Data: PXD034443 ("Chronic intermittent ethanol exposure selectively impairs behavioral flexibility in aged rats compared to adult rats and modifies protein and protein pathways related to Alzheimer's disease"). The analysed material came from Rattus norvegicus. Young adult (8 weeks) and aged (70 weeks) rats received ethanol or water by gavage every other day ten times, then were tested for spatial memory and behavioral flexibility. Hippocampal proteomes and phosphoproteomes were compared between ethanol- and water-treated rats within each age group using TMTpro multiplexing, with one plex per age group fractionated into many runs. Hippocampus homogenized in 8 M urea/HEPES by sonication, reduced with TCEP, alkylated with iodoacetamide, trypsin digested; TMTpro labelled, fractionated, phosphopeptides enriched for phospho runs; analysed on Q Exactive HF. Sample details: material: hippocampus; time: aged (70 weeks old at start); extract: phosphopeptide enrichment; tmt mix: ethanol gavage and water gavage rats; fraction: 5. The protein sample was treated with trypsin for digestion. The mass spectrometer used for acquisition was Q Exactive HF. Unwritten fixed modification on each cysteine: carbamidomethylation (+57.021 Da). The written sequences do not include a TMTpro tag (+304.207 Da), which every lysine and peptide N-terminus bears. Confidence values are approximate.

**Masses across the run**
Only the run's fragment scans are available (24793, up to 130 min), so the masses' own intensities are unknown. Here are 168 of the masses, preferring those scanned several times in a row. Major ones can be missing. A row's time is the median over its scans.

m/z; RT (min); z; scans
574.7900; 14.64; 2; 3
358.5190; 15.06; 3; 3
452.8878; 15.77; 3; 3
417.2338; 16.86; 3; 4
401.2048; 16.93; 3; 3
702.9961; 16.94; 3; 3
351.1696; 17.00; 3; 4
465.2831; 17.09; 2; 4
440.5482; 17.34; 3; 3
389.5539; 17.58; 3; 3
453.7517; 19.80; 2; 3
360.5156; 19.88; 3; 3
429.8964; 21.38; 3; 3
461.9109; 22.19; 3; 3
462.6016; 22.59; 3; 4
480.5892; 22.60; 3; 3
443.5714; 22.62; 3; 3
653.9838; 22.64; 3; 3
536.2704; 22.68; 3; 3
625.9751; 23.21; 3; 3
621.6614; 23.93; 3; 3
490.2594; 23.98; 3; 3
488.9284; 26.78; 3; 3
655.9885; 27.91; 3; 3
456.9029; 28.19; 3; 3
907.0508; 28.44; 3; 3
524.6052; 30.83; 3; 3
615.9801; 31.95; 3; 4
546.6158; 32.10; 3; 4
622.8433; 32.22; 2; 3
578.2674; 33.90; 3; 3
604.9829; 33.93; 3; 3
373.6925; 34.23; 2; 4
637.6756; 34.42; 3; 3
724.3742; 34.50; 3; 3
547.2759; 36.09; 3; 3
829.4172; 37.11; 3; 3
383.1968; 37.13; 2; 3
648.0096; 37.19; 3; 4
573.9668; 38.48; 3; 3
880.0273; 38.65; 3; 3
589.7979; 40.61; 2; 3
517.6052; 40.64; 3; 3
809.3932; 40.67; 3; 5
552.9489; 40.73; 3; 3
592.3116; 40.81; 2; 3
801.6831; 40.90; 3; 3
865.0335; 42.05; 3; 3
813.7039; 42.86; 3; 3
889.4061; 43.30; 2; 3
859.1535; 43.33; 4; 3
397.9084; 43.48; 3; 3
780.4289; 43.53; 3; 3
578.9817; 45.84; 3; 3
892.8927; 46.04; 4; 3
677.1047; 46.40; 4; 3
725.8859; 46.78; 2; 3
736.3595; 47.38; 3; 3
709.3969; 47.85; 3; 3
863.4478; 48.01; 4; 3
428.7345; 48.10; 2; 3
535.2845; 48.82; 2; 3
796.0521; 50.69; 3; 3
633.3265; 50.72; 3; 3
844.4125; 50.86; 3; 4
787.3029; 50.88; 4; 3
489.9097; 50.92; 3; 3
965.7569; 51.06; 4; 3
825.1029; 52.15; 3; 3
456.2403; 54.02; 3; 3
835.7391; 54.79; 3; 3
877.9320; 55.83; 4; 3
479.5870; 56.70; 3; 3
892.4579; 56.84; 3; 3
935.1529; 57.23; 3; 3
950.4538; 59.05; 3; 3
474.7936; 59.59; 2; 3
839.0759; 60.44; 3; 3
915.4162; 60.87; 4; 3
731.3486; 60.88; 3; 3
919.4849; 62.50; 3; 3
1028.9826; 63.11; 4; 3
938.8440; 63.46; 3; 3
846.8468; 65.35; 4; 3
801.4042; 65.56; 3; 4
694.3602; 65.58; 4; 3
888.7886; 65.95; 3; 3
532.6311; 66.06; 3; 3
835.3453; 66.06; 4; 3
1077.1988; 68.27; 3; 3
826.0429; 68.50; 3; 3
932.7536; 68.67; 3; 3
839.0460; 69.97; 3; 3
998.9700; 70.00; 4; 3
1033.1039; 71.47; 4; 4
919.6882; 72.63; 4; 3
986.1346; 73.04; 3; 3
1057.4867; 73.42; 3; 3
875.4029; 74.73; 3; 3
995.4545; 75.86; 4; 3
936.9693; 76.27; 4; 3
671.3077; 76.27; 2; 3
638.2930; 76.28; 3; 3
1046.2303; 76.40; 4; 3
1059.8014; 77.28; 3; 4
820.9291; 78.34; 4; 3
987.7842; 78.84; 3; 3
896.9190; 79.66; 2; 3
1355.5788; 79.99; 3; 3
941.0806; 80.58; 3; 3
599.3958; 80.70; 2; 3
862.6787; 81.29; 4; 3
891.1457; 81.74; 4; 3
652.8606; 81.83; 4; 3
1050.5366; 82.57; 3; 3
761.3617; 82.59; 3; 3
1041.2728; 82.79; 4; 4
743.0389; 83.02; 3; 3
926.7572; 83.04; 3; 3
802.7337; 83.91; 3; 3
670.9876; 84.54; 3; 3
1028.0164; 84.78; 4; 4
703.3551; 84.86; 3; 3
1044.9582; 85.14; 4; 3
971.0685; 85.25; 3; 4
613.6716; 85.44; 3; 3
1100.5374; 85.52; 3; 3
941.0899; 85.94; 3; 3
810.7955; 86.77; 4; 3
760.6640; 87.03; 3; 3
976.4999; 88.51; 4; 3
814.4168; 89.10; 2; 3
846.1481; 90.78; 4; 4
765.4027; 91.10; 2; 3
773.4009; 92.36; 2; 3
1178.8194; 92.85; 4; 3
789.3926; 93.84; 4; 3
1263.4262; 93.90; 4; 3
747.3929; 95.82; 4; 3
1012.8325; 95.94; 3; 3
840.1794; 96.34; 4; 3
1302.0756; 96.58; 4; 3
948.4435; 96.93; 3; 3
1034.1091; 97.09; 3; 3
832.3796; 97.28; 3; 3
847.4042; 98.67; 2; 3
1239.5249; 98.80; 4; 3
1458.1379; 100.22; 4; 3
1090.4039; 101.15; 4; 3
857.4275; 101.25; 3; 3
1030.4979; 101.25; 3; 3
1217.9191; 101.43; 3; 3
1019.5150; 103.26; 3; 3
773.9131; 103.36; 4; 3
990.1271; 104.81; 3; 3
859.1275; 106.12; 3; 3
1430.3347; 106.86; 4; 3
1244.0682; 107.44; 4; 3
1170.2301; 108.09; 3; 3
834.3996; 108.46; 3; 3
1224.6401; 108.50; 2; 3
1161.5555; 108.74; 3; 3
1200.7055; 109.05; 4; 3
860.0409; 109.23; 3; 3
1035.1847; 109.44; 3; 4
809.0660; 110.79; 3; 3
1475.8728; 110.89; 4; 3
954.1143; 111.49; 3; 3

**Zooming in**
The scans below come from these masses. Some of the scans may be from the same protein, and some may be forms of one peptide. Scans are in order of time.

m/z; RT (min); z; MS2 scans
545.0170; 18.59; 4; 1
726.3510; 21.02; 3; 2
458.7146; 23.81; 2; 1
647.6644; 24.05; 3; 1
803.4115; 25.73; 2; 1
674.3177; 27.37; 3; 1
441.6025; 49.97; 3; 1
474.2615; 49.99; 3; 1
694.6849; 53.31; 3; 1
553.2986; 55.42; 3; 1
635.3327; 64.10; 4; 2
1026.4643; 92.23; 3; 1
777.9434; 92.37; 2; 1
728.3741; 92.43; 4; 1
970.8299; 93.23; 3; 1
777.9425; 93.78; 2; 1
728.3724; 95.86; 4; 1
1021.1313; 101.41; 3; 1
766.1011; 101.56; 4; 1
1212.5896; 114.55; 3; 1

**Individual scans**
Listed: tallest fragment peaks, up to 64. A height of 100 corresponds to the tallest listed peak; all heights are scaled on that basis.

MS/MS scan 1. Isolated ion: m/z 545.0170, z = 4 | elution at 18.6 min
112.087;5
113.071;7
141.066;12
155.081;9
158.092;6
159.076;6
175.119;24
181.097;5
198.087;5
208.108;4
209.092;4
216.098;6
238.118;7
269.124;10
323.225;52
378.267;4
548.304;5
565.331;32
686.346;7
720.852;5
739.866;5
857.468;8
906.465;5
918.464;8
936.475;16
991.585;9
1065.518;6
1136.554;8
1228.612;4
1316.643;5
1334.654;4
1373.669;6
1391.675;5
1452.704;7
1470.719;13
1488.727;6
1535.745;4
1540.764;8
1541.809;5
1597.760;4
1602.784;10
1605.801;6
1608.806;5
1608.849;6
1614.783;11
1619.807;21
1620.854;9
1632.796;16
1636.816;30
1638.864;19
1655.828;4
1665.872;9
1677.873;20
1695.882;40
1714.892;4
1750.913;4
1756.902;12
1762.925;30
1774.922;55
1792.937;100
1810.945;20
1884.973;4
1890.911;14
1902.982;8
Putative IDs:
* ASQPGPTAESQSS[+79.9663]PHRR	55%
* ASQPGPTAES[+79.9663]QSSPHRR	15%
* ASQPGPTAESQS[+79.9663]SPHRR	15%
Peak identities (top candidate): 565.33 -> y4, 175.12 -> y1, 936.48 -> y8-H3PO4, 1136.55 -> y10-H3PO4, 158.09 -> y1-NH3, 1488.73 -> y14-H3PO4, 1065.52 -> y9-H3PO4, 548.30 -> y4-NH3, 112.09 -> Imm-R-NH3, 1391.68 -> y13-H3PO4, 1334.65 -> y12-H3PO4

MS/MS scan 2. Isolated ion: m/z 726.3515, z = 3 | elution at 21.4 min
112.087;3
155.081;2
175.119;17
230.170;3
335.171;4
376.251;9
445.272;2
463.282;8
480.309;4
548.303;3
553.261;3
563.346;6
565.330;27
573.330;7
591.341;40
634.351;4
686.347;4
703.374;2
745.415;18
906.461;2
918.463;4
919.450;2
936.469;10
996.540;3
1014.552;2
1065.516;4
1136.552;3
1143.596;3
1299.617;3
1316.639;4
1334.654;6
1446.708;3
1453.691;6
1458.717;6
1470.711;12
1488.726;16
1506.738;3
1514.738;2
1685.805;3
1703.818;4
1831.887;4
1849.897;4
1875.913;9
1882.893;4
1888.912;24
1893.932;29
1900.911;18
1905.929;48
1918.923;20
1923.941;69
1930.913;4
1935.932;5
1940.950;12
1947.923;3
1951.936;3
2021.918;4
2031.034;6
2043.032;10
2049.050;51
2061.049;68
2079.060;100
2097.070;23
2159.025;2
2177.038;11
Putative IDs:
* ASQPGPTAESQSS[+79.9663]PHRR	80%
* ASQPGPTAESQS[+79.9663]SPHRR	10%
* ASQPGPTAES[+79.9663]QSSPHRR	5%
Peak identities (top candidate): 591.34 -> b3, 565.33 -> y4, 745.42 -> b5, 175.12 -> y1, 1488.73 -> y14-H3PO4, 2177.04 -> precursor, 936.47 -> y8-H3PO4, 376.25 -> b1, 463.28 -> b2, 573.33 -> b3-H2O, 1334.65 -> y12-H3PO4, 563.35 -> a3, 1065.52 -> y9-H3PO4, 1703.82 -> y16-H3PO4, 634.35 -> y5-H3PO4, 1143.60 -> b9, 553.26 -> PGPTAE internal, 1136.55 -> y10-H3PO4, 548.30 -> y4-NH3, 996.54 -> b8-H2O, 112.09 -> Imm-R-NH3, 1514.74 -> b13-H3PO4, 445.27 -> b2-H2O, 1014.55 -> b8

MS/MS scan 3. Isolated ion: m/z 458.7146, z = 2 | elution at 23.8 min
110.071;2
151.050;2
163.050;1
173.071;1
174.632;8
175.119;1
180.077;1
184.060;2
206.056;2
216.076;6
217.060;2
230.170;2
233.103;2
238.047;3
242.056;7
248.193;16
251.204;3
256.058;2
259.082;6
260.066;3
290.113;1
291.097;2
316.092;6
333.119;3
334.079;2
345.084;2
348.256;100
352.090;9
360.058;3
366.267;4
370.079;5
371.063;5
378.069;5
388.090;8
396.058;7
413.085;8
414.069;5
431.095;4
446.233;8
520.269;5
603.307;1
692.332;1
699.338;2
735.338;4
Putative IDs: unidentified

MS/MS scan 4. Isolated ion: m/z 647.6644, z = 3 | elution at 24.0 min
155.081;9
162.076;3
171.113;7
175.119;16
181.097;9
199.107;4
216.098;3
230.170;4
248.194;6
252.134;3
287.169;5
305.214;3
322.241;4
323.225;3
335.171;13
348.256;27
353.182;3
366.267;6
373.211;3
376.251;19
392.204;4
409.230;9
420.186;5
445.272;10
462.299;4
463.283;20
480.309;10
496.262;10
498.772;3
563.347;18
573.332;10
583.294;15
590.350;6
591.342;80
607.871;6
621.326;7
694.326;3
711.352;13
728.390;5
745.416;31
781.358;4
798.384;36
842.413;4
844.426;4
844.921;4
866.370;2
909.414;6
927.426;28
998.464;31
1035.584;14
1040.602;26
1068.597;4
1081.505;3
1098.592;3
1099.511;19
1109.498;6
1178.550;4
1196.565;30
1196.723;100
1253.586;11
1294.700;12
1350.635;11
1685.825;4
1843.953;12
Putative IDs:
* ASQPGPTAESQSSPHR	99%
Peak identities: 591.34 -> b3, 798.38 -> y7, 998.46 -> y9, 745.42 -> b5, 1196.57 -> y11, 927.43 -> y8, 348.26 -> a1, 463.28 -> b2, 376.25 -> b1, 1099.51 -> y10, 563.35 -> a3, 175.12 -> y1, 583.29 -> y5, 711.35 -> y6, 1350.64 -> y13, 1253.59 -> y12, 445.27 -> b2-H2O, 573.33 -> b3-H2O, 496.26 -> y4, 409.23 -> y3, 155.08 -> PG internal, 181.10 -> PT-H2O internal, 171.11 -> PT-CO internal, 909.41 -> y8-H2O, 728.39 -> b5-NH3, 199.11 -> PT internal, 392.20 -> y3-NH3, 781.36 -> y7-NH3, 1178.55 -> y11-H2O, 252.13 -> PGP internal, 216.10 -> SQ internal, 305.21 -> whole tag, 1081.51 -> y10-H2O, 694.33 -> y6-NH3, 353.18 -> PGPT internal

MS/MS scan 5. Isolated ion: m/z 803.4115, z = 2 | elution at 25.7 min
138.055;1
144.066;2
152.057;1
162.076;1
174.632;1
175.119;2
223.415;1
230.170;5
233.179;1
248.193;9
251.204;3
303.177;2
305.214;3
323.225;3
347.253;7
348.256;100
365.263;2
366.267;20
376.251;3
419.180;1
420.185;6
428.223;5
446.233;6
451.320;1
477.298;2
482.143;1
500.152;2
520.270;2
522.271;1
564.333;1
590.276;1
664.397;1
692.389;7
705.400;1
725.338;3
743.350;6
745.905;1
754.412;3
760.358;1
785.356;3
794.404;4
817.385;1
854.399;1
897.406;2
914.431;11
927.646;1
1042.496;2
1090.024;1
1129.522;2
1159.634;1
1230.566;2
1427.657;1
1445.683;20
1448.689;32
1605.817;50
Putative IDs:
* ATSQPPNSSEAGR	99%
Peak identities: 348.26 -> a1, 1605.82 -> precursor, 914.43 -> y9, 692.39 -> b4, 794.40 -> precursor-H2O++, 376.25 -> b1, 305.21 -> whole tag, 1230.57 -> y12, 897.41 -> y9-NH3, 175.12 -> y1, 1129.52 -> y11, 477.30 -> b2, 303.18 -> y3, 1042.50 -> y10, 817.39 -> y8, 664.40 -> a4, 564.33 -> b3

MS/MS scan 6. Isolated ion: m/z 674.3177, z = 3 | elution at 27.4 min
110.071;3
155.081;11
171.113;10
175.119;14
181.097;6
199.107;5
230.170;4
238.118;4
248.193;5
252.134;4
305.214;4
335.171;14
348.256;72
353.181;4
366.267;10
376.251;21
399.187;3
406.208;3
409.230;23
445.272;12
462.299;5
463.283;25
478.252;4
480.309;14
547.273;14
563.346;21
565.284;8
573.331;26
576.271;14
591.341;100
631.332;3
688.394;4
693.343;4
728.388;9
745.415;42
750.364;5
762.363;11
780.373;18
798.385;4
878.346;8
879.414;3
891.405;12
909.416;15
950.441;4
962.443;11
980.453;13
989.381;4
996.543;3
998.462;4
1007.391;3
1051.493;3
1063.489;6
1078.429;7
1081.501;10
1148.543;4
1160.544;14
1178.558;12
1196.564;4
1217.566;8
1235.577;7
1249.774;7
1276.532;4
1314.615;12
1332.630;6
Against scan 4, this peptide measures about 79.96 Da heavier. Shared peaks include that scan's b1, b2, b3, b5, y1 and y3. Shifted by that mass: scan 4's y7 to 878.35, y8 to 1007.39, y9 to 1078.43, y11 to 1276.53.
Putative IDs:
* ASQPGPTAESQSS[+79.9663]PHR	98%
Peak identities: 591.34 -> b3, 348.26 -> a1, 745.42 -> b5, 573.33 -> b3-H2O, 463.28 -> b2, 409.23 -> y3, 376.25 -> b1, 563.35 -> a3, 780.37 -> y7-H3PO4, 909.42 -> y8-H3PO4, 175.12 -> y1, 980.45 -> y9-H3PO4, 1178.56 -> y11-H3PO4, 445.27 -> b2-H2O, 155.08 -> PG internal, 1081.50 -> y10-H3PO4, 171.11 -> PT-CO internal, 728.39 -> b5-NH3, 565.28 -> y5-H3PO4, 878.35 -> y7, 1235.58 -> y12-H3PO4, 1078.43 -> y9, 181.10 -> PT-H2O internal, 1332.63 -> y13-H3PO4, 199.11 -> PT internal, 989.38 -> y8-H2O, 252.13 -> PGP internal, 305.21 -> whole tag, 478.25 -> y4-H3PO4, 1276.53 -> y11, 693.34 -> y6-H3PO4, 353.18 -> PGPT internal, 688.39 -> b4, 399.19 -> PTAE internal, 110.07 -> Imm-H, 1007.39 -> y8, 996.54 -> b8-H2O

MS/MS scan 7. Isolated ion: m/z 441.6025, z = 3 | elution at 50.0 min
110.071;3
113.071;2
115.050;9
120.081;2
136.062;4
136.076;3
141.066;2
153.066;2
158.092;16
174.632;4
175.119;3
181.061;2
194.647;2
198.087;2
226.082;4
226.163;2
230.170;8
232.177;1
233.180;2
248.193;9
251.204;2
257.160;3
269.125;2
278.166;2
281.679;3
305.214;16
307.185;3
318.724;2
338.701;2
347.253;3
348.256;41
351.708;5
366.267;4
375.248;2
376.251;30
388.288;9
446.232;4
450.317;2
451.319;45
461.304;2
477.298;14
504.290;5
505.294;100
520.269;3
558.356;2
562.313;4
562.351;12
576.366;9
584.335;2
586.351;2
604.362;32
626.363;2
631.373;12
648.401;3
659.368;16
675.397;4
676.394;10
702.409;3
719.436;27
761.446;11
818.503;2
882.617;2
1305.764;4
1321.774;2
Putative IDs:
* AEVAS[-18.0106]QK	90%
Peak identities: 505.29 -> b2, 451.32 -> y1, 348.26 -> a1, 604.36 -> b3, 376.25 -> b1, 719.44 -> y4, 305.21 -> whole tag, 477.30 -> a2, 631.37 -> y3-NH3, 562.35 -> y2-NH3, 576.37 -> a3, 351.71 -> y4-NH3++, 675.40 -> b4, 281.68 -> y2-NH3++, 702.41 -> y4-NH3, 648.40 -> y3, 141.07 -> AS[-18.0106] internal, 269.13 -> AS[-18.0106]Q internal, 818.50 -> y5, 198.09 -> S[-18.0106]Q internal, 226.16 -> y1++, 586.35 -> b3-H2O, 113.07 -> AS[-18.0106]-CO internal

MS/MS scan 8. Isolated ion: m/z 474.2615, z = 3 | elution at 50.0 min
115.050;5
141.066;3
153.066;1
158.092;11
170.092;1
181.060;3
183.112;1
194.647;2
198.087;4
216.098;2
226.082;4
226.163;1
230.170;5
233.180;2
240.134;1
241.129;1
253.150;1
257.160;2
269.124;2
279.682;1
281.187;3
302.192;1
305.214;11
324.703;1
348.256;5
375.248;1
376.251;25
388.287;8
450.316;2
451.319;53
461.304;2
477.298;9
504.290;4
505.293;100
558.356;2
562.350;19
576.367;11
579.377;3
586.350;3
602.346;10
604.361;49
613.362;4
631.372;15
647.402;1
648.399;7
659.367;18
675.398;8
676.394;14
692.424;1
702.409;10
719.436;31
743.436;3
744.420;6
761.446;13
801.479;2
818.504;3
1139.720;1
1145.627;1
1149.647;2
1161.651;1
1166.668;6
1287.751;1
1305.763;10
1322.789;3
Relative to scan 7, this peptide measures about 97.98 Da heavier. The peaks in common include that scan's b1, b2, b3, b4, y1 and y1++.
Putative IDs:
* AEVAS[+79.9663]QK	99%
Peak identities: 505.29 -> b2, 451.32 -> y1, 604.36 -> b3, 719.44 -> y4-H3PO4, 376.25 -> b1, 562.35 -> y2-NH3, 576.37 -> a3, 305.21 -> whole tag, 477.30 -> a2, 675.40 -> b4, 648.40 -> y3-H3PO4, 744.42 -> b5-H3PO4, 348.26 -> a1, 586.35 -> b3-H2O, 579.38 -> y2, 818.50 -> y5-H3PO4, 226.16 -> y1++, 647.40 -> a4, 324.70 -> y3-H3PO4++

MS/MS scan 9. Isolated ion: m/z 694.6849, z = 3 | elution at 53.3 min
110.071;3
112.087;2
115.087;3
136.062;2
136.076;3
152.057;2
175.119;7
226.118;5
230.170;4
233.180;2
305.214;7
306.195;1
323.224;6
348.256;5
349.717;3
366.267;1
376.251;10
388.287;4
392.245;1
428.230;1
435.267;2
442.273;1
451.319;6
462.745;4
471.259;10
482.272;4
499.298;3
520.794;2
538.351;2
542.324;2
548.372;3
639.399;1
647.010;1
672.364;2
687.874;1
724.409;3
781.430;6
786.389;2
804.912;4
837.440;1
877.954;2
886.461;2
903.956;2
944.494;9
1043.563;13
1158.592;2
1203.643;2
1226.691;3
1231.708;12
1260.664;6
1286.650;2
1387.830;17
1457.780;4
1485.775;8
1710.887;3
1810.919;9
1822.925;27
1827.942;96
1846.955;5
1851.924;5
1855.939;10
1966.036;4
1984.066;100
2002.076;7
Putative IDs:
* APS[+79.9663]RQDVYGPQPQVR	99%
Peak identities: 1043.56 -> y9, 376.25 -> b1, 471.26 -> b6-H3PO4++, 944.49 -> y8, 1485.78 -> b11-H3PO4, 305.21 -> whole tag, 175.12 -> y1, 1260.66 -> b9-H3PO4, 781.43 -> y7, 348.26 -> a1, 804.91 -> y14-H3PO4++, 482.27 -> y4-NH3, 724.41 -> y6, 1710.89 -> b13-H3PO4, 499.30 -> y4, 136.08 -> Imm-Y, 349.72 -> b4-H3PO4++, 1203.64 -> b8-H3PO4, 1286.65 -> y11, 542.32 -> b3-H3PO4, 520.79 -> b7-H3PO4++, 112.09 -> Imm-R-NH3, 1158.59 -> y10

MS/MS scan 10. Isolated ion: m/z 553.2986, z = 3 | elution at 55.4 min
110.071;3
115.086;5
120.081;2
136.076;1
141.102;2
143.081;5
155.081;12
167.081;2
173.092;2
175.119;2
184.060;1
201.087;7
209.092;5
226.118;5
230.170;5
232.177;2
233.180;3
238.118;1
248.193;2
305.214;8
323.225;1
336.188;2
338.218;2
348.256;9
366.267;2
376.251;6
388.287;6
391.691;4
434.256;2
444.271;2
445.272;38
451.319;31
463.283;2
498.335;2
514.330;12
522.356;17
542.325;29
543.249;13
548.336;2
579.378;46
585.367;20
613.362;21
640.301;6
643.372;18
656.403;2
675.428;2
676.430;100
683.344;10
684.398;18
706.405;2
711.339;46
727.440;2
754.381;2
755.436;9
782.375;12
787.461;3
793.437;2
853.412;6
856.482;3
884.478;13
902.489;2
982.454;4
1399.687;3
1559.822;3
Putative IDs:
* AAS[+79.9663]PASPSGPK	50%
* AS[+79.9663]APASPSGPK	35%
Peak identities (top candidate): 711.34 -> b4, 451.32 -> y1, 613.36 -> b4-H3PO4, 684.40 -> b5-H3PO4, 782.38 -> b5, 683.34 -> a4, 348.26 -> a1, 305.21 -> whole tag, 376.25 -> b1, 754.38 -> a5

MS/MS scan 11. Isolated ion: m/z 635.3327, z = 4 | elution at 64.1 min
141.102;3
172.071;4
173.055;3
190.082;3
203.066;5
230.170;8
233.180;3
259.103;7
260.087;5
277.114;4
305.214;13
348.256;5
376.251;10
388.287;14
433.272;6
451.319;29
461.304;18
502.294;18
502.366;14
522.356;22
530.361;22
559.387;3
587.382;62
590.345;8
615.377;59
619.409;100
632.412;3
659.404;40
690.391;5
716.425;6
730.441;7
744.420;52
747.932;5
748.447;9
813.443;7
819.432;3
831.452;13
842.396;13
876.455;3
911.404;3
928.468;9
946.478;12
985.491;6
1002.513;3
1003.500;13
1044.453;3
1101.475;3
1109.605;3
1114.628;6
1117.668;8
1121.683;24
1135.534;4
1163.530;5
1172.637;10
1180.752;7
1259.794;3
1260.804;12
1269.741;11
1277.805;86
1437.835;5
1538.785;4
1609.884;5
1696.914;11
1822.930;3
Putative IDs:
* AGS[+79.9663]LESDGCPKEPAK	99%
Peak identities: 619.41 -> y3, 1277.81 -> y6, 615.38 -> b4-H3PO4, 744.42 -> b5-H3PO4, 659.40 -> PKE internal, 451.32 -> y1, 522.36 -> y2, 530.36 -> PK internal, 502.29 -> b3-H3PO4, 502.37 -> PK-CO internal, 1003.50 -> b8-H3PO4, 842.40 -> b5, 305.21 -> whole tag, 831.45 -> b6-H3PO4, 946.48 -> b7-H3PO4, 1696.91 -> y10, 376.25 -> b1, 748.45 -> y4, 730.44 -> y4-H2O, 1180.75 -> y5, 433.27 -> b2, 690.39 -> CPK internal, 1609.88 -> y9, 1163.53 -> b9-H3PO4, 203.07 -> SD internal, 747.93 -> y8++, 1437.84 -> y7, 260.09 -> SDG internal, 348.26 -> a1, 1101.48 -> b8, 1259.79 -> y6-H2O, 819.43 -> CPKE internal, 1044.45 -> b7, 173.06 -> DG internal

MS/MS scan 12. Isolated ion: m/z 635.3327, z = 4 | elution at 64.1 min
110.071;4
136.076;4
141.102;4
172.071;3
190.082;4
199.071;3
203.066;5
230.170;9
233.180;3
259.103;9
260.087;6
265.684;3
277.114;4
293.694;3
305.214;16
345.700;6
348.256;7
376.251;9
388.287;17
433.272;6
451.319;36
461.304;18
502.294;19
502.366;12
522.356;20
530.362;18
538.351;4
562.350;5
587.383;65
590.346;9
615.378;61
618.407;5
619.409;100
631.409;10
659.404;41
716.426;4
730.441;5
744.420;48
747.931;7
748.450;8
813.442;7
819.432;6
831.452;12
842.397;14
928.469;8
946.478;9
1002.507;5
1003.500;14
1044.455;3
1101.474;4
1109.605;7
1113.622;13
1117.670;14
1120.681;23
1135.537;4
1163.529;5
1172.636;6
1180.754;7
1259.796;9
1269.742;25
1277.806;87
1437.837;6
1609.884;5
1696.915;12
The same precursor as scan 11 and at about the same time. Recurring here: that scan's y3, y4, y5, y6, y7, y8++, y9 and y10.
Putative IDs:
* AGS[+79.9663]LESDGCPKEPAK	99%
Peak identities: 619.41 -> y3, 1277.81 -> y6, 615.38 -> b4-H3PO4, 744.42 -> b5-H3PO4, 659.40 -> PKE internal, 451.32 -> y1, 522.36 -> y2, 502.29 -> b3-H3PO4, 530.36 -> PK internal, 305.21 -> whole tag, 842.40 -> b5, 1003.50 -> b8-H3PO4, 831.45 -> b6-H3PO4, 502.37 -> PK-CO internal, 1696.92 -> y10, 376.25 -> b1, 946.48 -> b7-H3PO4, 1259.80 -> y6-H2O, 748.45 -> y4, 1180.75 -> y5, 747.93 -> y8++, 348.26 -> a1, 1437.84 -> y7, 260.09 -> SDG internal, 433.27 -> b2, 819.43 -> CPKE internal, 562.35 -> KE internal, 1163.53 -> b9-H3PO4, 730.44 -> y4-H2O, 203.07 -> SD internal, 1609.88 -> y9, 1101.47 -> b8, 1044.46 -> b7

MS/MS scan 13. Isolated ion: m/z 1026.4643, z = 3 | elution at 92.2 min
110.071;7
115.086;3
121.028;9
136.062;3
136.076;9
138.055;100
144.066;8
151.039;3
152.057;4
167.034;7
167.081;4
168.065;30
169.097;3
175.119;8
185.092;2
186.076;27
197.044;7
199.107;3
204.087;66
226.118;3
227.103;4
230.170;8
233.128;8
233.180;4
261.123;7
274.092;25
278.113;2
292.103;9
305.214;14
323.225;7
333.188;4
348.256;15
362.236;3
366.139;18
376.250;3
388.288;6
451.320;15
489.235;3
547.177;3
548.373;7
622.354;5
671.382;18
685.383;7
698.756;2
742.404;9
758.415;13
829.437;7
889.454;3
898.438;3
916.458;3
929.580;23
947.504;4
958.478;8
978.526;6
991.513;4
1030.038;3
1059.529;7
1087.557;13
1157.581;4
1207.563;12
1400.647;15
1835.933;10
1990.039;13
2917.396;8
Putative IDs:
* GPPEGSETM[+15.9949]PYIDES[+79.9663]PTMSPQLSAR	98%
Peak identities: 671.38 -> y6, 1400.65 -> y13-H3PO4, 305.21 -> whole tag, 758.42 -> y7, 1087.56 -> y10, 136.08 -> Imm-Y, 742.40 -> b5, 958.48 -> b7, 175.12 -> y1, 1059.53 -> b8, 829.44 -> b6, 685.38 -> b4, 333.19 -> y3, 362.24 -> b1, 889.45 -> y8

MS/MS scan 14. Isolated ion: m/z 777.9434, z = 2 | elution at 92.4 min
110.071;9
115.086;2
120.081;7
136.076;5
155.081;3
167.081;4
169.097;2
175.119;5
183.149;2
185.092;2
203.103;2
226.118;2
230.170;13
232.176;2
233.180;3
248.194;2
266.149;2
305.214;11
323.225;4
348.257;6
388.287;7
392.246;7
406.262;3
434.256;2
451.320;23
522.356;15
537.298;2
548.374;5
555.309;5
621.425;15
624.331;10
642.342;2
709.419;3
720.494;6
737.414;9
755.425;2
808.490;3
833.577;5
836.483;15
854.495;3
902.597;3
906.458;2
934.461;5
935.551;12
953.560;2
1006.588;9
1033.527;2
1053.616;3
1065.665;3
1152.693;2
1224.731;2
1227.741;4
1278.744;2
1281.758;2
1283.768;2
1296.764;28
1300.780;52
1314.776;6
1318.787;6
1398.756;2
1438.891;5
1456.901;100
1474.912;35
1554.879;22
Putative IDs:
* SYS[+79.9663]LVVAK	99%
Peak identities: 451.32 -> y1, 1554.88 -> precursor, 836.48 -> b5-H3PO4, 522.36 -> y2, 621.43 -> y3, 935.55 -> b6-H3PO4, 305.21 -> whole tag, 624.33 -> b3-H3PO4, 737.41 -> b4-H3PO4, 1006.59 -> b7-H3PO4, 392.25 -> b1, 720.49 -> y4, 934.46 -> b5, 136.08 -> Imm-Y, 833.58 -> y5, 555.31 -> b2, 1065.67 -> y7-H3PO4, 902.60 -> y6-H3PO4, 537.30 -> b2-H2O, 1033.53 -> b6

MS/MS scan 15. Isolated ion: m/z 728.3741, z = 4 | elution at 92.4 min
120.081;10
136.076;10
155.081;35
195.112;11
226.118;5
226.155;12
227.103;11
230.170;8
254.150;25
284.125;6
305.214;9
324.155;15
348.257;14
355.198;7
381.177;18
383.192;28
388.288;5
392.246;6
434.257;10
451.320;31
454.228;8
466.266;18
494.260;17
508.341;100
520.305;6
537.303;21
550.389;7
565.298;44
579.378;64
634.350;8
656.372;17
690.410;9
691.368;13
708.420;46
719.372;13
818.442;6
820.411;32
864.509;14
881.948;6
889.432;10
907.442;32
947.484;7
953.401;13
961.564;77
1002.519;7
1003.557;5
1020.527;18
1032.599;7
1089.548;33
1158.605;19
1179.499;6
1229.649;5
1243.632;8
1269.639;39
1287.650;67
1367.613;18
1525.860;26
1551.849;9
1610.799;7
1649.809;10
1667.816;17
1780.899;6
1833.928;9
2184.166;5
Putative IDs:
* SQGGGESIS[+79.9663]PTPPEGLAPGVEAGK	95%
* SQGGGESISPT[+79.9663]PPEGLAPGVEAGK	5%
Peak identities (top candidate): 508.34 -> y2, 961.56 -> y7, 1287.65 -> b11-H3PO4, 579.38 -> y3, 708.42 -> y4, 565.30 -> PPEGLA internal, 155.08 -> PG internal, 1089.55 -> b9-H3PO4, 820.41 -> b6, 907.44 -> b7, 451.32 -> y1, 383.19 -> PGVE internal, 1525.86 -> y13, 254.15 -> PGV internal, 1020.53 -> b8, 381.18 -> PPEG internal, 1367.61 -> b11-H2O, 1667.82 -> b15-H3PO4, 494.26 -> PPEGL internal, 324.16 -> PPE internal, 864.51 -> y6, 691.37 -> b5, 195.11 -> PP internal, 227.10 -> PE internal, 889.43 -> b7-H2O, 690.41 -> y4-H2O, 305.21 -> whole tag, 454.23 -> PGVEA internal, 634.35 -> b4, 1610.80 -> b14-H3PO4, 1002.52 -> y17++, 1032.60 -> y8, 520.31 -> b2, 392.25 -> b1, 1780.90 -> b16-H3PO4, 284.13 -> PEG internal, 226.12 -> APG internal

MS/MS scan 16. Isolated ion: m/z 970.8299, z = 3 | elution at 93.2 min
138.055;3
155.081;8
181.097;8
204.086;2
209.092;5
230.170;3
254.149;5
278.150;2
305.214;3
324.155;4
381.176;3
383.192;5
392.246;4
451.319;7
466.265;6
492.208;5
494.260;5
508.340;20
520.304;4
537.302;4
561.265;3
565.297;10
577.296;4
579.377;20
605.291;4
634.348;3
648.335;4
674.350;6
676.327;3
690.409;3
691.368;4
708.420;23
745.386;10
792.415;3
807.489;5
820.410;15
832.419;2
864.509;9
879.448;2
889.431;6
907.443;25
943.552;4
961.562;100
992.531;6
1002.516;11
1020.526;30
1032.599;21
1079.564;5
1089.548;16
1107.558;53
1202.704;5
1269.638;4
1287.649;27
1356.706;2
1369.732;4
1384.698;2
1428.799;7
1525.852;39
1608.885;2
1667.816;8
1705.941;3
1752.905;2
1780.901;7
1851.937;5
Same neutral mass as scan 15, in a different charge state. A modification may sit on another residue here, which would move the fragments between the two sites. Shared peaks include scan 15's y2, y3, y4, y6, y7, y8, y13 and y17++.
Putative IDs:
* SQGGGESISPT[+79.9663]PPEGLAPGVEAGK	90%
* SQGGGESIS[+79.9663]PTPPEGLAPGVEAGK	5%
Peak identities (top candidate): 961.56 -> y7, 1107.56 -> b9, 1525.85 -> y13, 1020.53 -> b8, 1287.65 -> b11-H3PO4, 907.44 -> b7, 708.42 -> y4, 1032.60 -> y8, 508.34 -> y2, 579.38 -> y3, 1089.55 -> b9-H2O, 820.41 -> b6, 1002.52 -> y17++, 565.30 -> PPEGLA internal, 864.51 -> y6, 1667.82 -> b15-H3PO4, 155.08 -> PG internal, 1780.90 -> b16-H3PO4, 451.32 -> y1, 1428.80 -> y12, 992.53 -> a8, 889.43 -> b7-H2O, 1851.94 -> b17-H3PO4, 494.26 -> PPEGL internal, 254.15 -> PGV internal, 807.49 -> y5, 383.19 -> PGVE internal, 1079.56 -> a9, 1202.70 -> y10, 520.30 -> b2, 943.55 -> y7-H2O, 324.16 -> PPE internal, 691.37 -> b5, 392.25 -> b1, 1705.94 -> y15-H3PO4, 381.18 -> PPEG internal, 690.41 -> y4-H2O, 305.21 -> whole tag, 634.35 -> b4, 792.42 -> a6, 1608.89 -> y14-H3PO4, 1384.70 -> b12-H3PO4, 879.45 -> a7

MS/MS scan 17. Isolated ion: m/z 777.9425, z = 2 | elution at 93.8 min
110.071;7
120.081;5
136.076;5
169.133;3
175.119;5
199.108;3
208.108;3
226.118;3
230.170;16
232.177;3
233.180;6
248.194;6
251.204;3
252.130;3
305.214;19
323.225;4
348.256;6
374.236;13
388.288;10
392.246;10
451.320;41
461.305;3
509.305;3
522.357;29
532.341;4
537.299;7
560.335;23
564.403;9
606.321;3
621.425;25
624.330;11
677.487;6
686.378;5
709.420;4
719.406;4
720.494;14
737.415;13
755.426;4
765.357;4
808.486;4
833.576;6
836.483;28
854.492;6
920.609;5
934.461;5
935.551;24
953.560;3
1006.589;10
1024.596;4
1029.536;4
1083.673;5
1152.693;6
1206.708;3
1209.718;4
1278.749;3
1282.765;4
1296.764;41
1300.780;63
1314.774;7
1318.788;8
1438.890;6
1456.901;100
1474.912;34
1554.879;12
The same precursor as scan 14. A modification may sit on another residue here, which would move the fragments between the two sites. Recurring here: scan 14's b5, y1, y2, y3, y4 and y5.
Putative IDs:
* S[+79.9663]YSLVVAK	98%
Peak identities: 451.32 -> y1, 522.36 -> y2, 836.48 -> b5-H3PO4, 621.43 -> y3, 935.55 -> b6-H3PO4, 305.21 -> whole tag, 720.49 -> y4, 737.42 -> b4-H3PO4, 1554.88 -> precursor, 624.33 -> b3-H3PO4, 1006.59 -> b7-H3PO4, 537.30 -> b2-H3PO4, 833.58 -> y5, 1083.67 -> y7, 136.08 -> Imm-Y, 920.61 -> y6, 934.46 -> b5

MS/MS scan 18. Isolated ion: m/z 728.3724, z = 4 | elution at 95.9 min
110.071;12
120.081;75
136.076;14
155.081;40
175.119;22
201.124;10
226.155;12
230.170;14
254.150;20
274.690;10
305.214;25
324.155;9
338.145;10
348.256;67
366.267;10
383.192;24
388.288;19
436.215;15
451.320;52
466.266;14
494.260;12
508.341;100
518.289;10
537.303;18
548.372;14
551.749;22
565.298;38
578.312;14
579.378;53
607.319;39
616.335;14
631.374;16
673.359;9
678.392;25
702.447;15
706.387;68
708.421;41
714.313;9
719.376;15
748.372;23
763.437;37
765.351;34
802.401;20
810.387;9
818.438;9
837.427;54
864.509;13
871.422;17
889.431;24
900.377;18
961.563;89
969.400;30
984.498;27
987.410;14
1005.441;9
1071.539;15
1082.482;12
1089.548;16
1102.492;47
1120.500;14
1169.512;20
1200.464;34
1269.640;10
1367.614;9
Same precursor as scan 15, but 3 min later. A modification may sit on another residue here, which would move the fragments between the two sites. The peaks in common include that scan's y1, y2, y3, y4, y6 and y7.
Putative IDs:
* S[+79.9663]QGGGESISPTPPEGLAPGVEAGK	99%
Peak identities: 508.34 -> y2, 961.56 -> y7, 706.39 -> y12-NH3++, 579.38 -> y3, 451.32 -> y1, 708.42 -> y4, 155.08 -> PG internal, 565.30 -> PPEGLA internal, 763.44 -> y13++, 969.40 -> b7-H2O, 305.21 -> whole tag, 383.19 -> SPTP internal, 889.43 -> b7-H3PO4, 1169.51 -> b9-H2O, 802.40 -> b6-H3PO4, 254.15 -> PGV internal, 900.38 -> b6, 1089.55 -> b9-H3PO4, 616.34 -> b4-H3PO4, 987.41 -> b7, 864.51 -> y6, 1082.48 -> b8-H2O, 494.26 -> PPEGL internal, 201.12 -> SI internal, 324.16 -> PPE internal, 714.31 -> b4, 673.36 -> b5-H3PO4, 1367.61 -> b11-H2O

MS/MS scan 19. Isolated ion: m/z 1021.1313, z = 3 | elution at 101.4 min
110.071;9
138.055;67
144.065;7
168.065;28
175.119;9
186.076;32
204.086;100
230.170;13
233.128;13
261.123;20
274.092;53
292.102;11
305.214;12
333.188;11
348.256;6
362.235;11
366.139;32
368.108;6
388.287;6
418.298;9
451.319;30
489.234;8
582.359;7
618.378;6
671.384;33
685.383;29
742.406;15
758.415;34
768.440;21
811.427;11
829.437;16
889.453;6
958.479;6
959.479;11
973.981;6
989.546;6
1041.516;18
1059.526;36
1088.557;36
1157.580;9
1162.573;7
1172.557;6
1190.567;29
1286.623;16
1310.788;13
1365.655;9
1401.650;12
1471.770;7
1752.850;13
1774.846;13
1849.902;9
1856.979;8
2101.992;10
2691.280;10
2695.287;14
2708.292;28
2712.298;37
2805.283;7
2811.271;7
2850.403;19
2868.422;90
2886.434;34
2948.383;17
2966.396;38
Relative to scan 13, this peptide measures about 16.00 Da lighter. Recurring here: that scan's b6, b7, b8, y1, y3, y6, y7 and y8.
Putative IDs:
* GPPEGSETMPY[+79.9663]IDESPTMSPQLSAR	55%
* GPPEGSETMPYIDES[+79.9663]PTMSPQLSAR	40%
* GPPEGSETMPYIDESPT[+79.9663]MSPQLSAR	5%
Peak identities (top candidate): 1059.53 -> b8, 758.42 -> y7, 671.38 -> y6, 1190.57 -> b9, 685.38 -> b4, 1041.52 -> b8-H2O, 829.44 -> b6, 742.41 -> b5, 305.21 -> whole tag, 811.43 -> b6-H2O, 333.19 -> y3, 362.24 -> b1, 175.12 -> y1, 1162.57 -> a9, 889.45 -> y8, 958.48 -> b7, 1172.56 -> b9-H2O

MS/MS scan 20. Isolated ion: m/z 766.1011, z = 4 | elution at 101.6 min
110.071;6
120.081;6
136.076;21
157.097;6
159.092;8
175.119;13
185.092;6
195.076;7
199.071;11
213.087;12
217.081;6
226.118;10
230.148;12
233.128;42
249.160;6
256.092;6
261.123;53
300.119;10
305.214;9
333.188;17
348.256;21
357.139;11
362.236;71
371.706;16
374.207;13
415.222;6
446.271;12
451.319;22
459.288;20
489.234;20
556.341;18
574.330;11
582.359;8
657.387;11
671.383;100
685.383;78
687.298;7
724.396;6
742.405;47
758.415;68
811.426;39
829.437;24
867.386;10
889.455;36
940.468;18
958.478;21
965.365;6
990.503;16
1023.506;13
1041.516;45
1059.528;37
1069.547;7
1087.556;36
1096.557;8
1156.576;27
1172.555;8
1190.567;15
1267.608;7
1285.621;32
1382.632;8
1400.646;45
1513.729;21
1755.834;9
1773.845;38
Relative to scan 13, the neutral mass is about 16.00 Da lighter. The peaks in common include that scan's b7, b8, y1, y3, y6, y7, y8 and y10.
Putative IDs:
* GPPEGSETMPYIDES[+79.9663]PTMSPQLSAR	99%
Peak identities: 671.38 -> y6, 685.38 -> b4, 362.24 -> b1, 758.42 -> y7, 261.12 -> PY internal, 742.41 -> b5, 1041.52 -> b8-H2O, 1400.65 -> y13-H3PO4, 233.13 -> PY-CO internal, 811.43 -> b6-H2O, 1773.85 -> y16-H3PO4, 1059.53 -> b8, 1087.56 -> y10, 889.46 -> y8, 1285.62 -> y12-H3PO4, 1156.58 -> y11-H3PO4, 829.44 -> b6, 958.48 -> b7, 136.08 -> Imm-Y, 1513.73 -> y14-H3PO4, 489.23 -> PYID internal, 459.29 -> b2, 940.47 -> b7-H2O, 556.34 -> b3, 333.19 -> y3, 990.50 -> y9, 1190.57 -> b9, 175.12 -> y1, 374.21 -> PYI internal, 446.27 -> y4, 199.07 -> SE-H2O internal, 657.39 -> a4, 574.33 -> y5, 226.12 -> PQ internal, 305.21 -> whole tag, 1172.56 -> b9-H2O, 1069.55 -> y10-H2O, 724.40 -> b5-H2O, 185.09 -> SP internal, 157.10 -> SP-CO internal, 217.08 -> SE internal

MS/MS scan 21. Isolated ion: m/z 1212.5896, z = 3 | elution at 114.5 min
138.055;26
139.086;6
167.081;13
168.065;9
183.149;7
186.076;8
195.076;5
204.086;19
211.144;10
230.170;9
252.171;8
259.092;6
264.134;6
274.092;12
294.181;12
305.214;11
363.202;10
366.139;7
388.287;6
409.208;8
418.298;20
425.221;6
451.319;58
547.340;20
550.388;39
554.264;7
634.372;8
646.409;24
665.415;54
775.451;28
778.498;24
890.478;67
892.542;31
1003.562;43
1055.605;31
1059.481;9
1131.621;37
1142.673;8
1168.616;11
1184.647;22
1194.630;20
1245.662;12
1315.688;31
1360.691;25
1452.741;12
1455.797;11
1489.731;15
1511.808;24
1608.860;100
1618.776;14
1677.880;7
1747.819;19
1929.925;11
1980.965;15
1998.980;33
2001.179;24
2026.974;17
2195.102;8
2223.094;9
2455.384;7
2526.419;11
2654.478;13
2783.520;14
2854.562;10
Putative IDs:
* IEVEDLQNDEEELS[+79.9663]PPVMEYNIDVK	99%
Peak identities: 1608.86 -> y11, 890.48 -> b5, 451.32 -> y1, 665.42 -> y3, 1003.56 -> b6, 550.39 -> y2, 1131.62 -> b7, 892.54 -> y5, 1315.69 -> y8, 1055.61 -> y6, 775.45 -> b4, 1360.69 -> b9, 646.41 -> b3, 1511.81 -> y10, 778.50 -> y4, 1184.65 -> y7, 418.30 -> b1, 547.34 -> b2, 1747.82 -> b12, 2026.97 -> b15-H3PO4, 1489.73 -> b10, 1618.78 -> b11, 294.18 -> PPV internal, 1245.66 -> b8, 1929.93 -> b14-H3PO4, 305.21 -> whole tag, 2223.09 -> b17-H3PO4, 554.26 -> PPVME internal, 1677.88 -> y12-H3PO4, 425.22 -> PPVM internal, 259.09 -> EE internal

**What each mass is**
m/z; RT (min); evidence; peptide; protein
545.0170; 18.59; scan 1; ASQPGPTAESQSS[+79.9663]PHRR (site uncertain); Epb41l2
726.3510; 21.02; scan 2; ASQPGPTAESQSS[+79.9663]PHRR (site uncertain); Epb41l2
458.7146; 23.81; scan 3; unassigned; -
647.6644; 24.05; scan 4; ASQPGPTAESQSSPHR; Epb41l2
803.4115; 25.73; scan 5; ATSQPPNSSEAGR; Evl
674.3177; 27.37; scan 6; ASQPGPTAESQSS[+79.9663]PHR; Epb41l2
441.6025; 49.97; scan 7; AEVAS[-18.0106]QK; Epb41l2
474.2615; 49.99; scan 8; AEVAS[+79.9663]QK; Epb41l2
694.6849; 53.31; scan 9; APS[+79.9663]RQDVYGPQPQVR; Ctnnd1
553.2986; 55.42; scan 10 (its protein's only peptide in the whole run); AAS[+79.9663]PASPSGPK (uncertain); Sh2d3c, if the peptide is right (rests on one peptide)
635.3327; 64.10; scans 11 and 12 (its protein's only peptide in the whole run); AGS[+79.9663]LESDGCPKEPAK; Mecp2 (rests on one peptide)
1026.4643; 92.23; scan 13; GPPEGSETM[+15.9949]PYIDES[+79.9663]PTMSPQLSAR; Abr
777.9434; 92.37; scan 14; SYS[+79.9663]LVVAK; Epb41l2
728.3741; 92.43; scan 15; SQGGGESIS[+79.9663]PTPPEGLAPGVEAGK (site uncertain); Abr
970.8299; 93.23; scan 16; SQGGGESISPT[+79.9663]PPEGLAPGVEAGK (site uncertain); Abr
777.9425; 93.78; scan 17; S[+79.9663]YSLVVAK; Epb41l2
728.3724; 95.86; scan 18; S[+79.9663]QGGGESISPTPPEGLAPGVEAGK; Abr
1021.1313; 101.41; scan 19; GPPEGSETMPY[+79.9663]IDESPTMSPQLSAR (site uncertain); Abr
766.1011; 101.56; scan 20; GPPEGSETMPYIDES[+79.9663]PTMSPQLSAR; Abr
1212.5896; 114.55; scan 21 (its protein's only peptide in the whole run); IEVEDLQNDEEELS[+79.9663]PPVMEYNIDVK; Dzip3 (rests on one peptide)

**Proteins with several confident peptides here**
- Scans 1, 2, 4, 6, 7, 8, 14 and 17: 4 peptides of Erythrocyte membrane protein band 4.1-like 2 (Epb41l2, D3ZAY7). These scans cover residues 46-62, 87-94 and 199-205 of its 802 residues.
- Scans 13, 15, 16, 18, 19 and 20: 2 peptides of Active breakpoint cluster region-related protein (Abr, A0A0G2JTR4). These scans cover residues 39-87 of its 859 residues.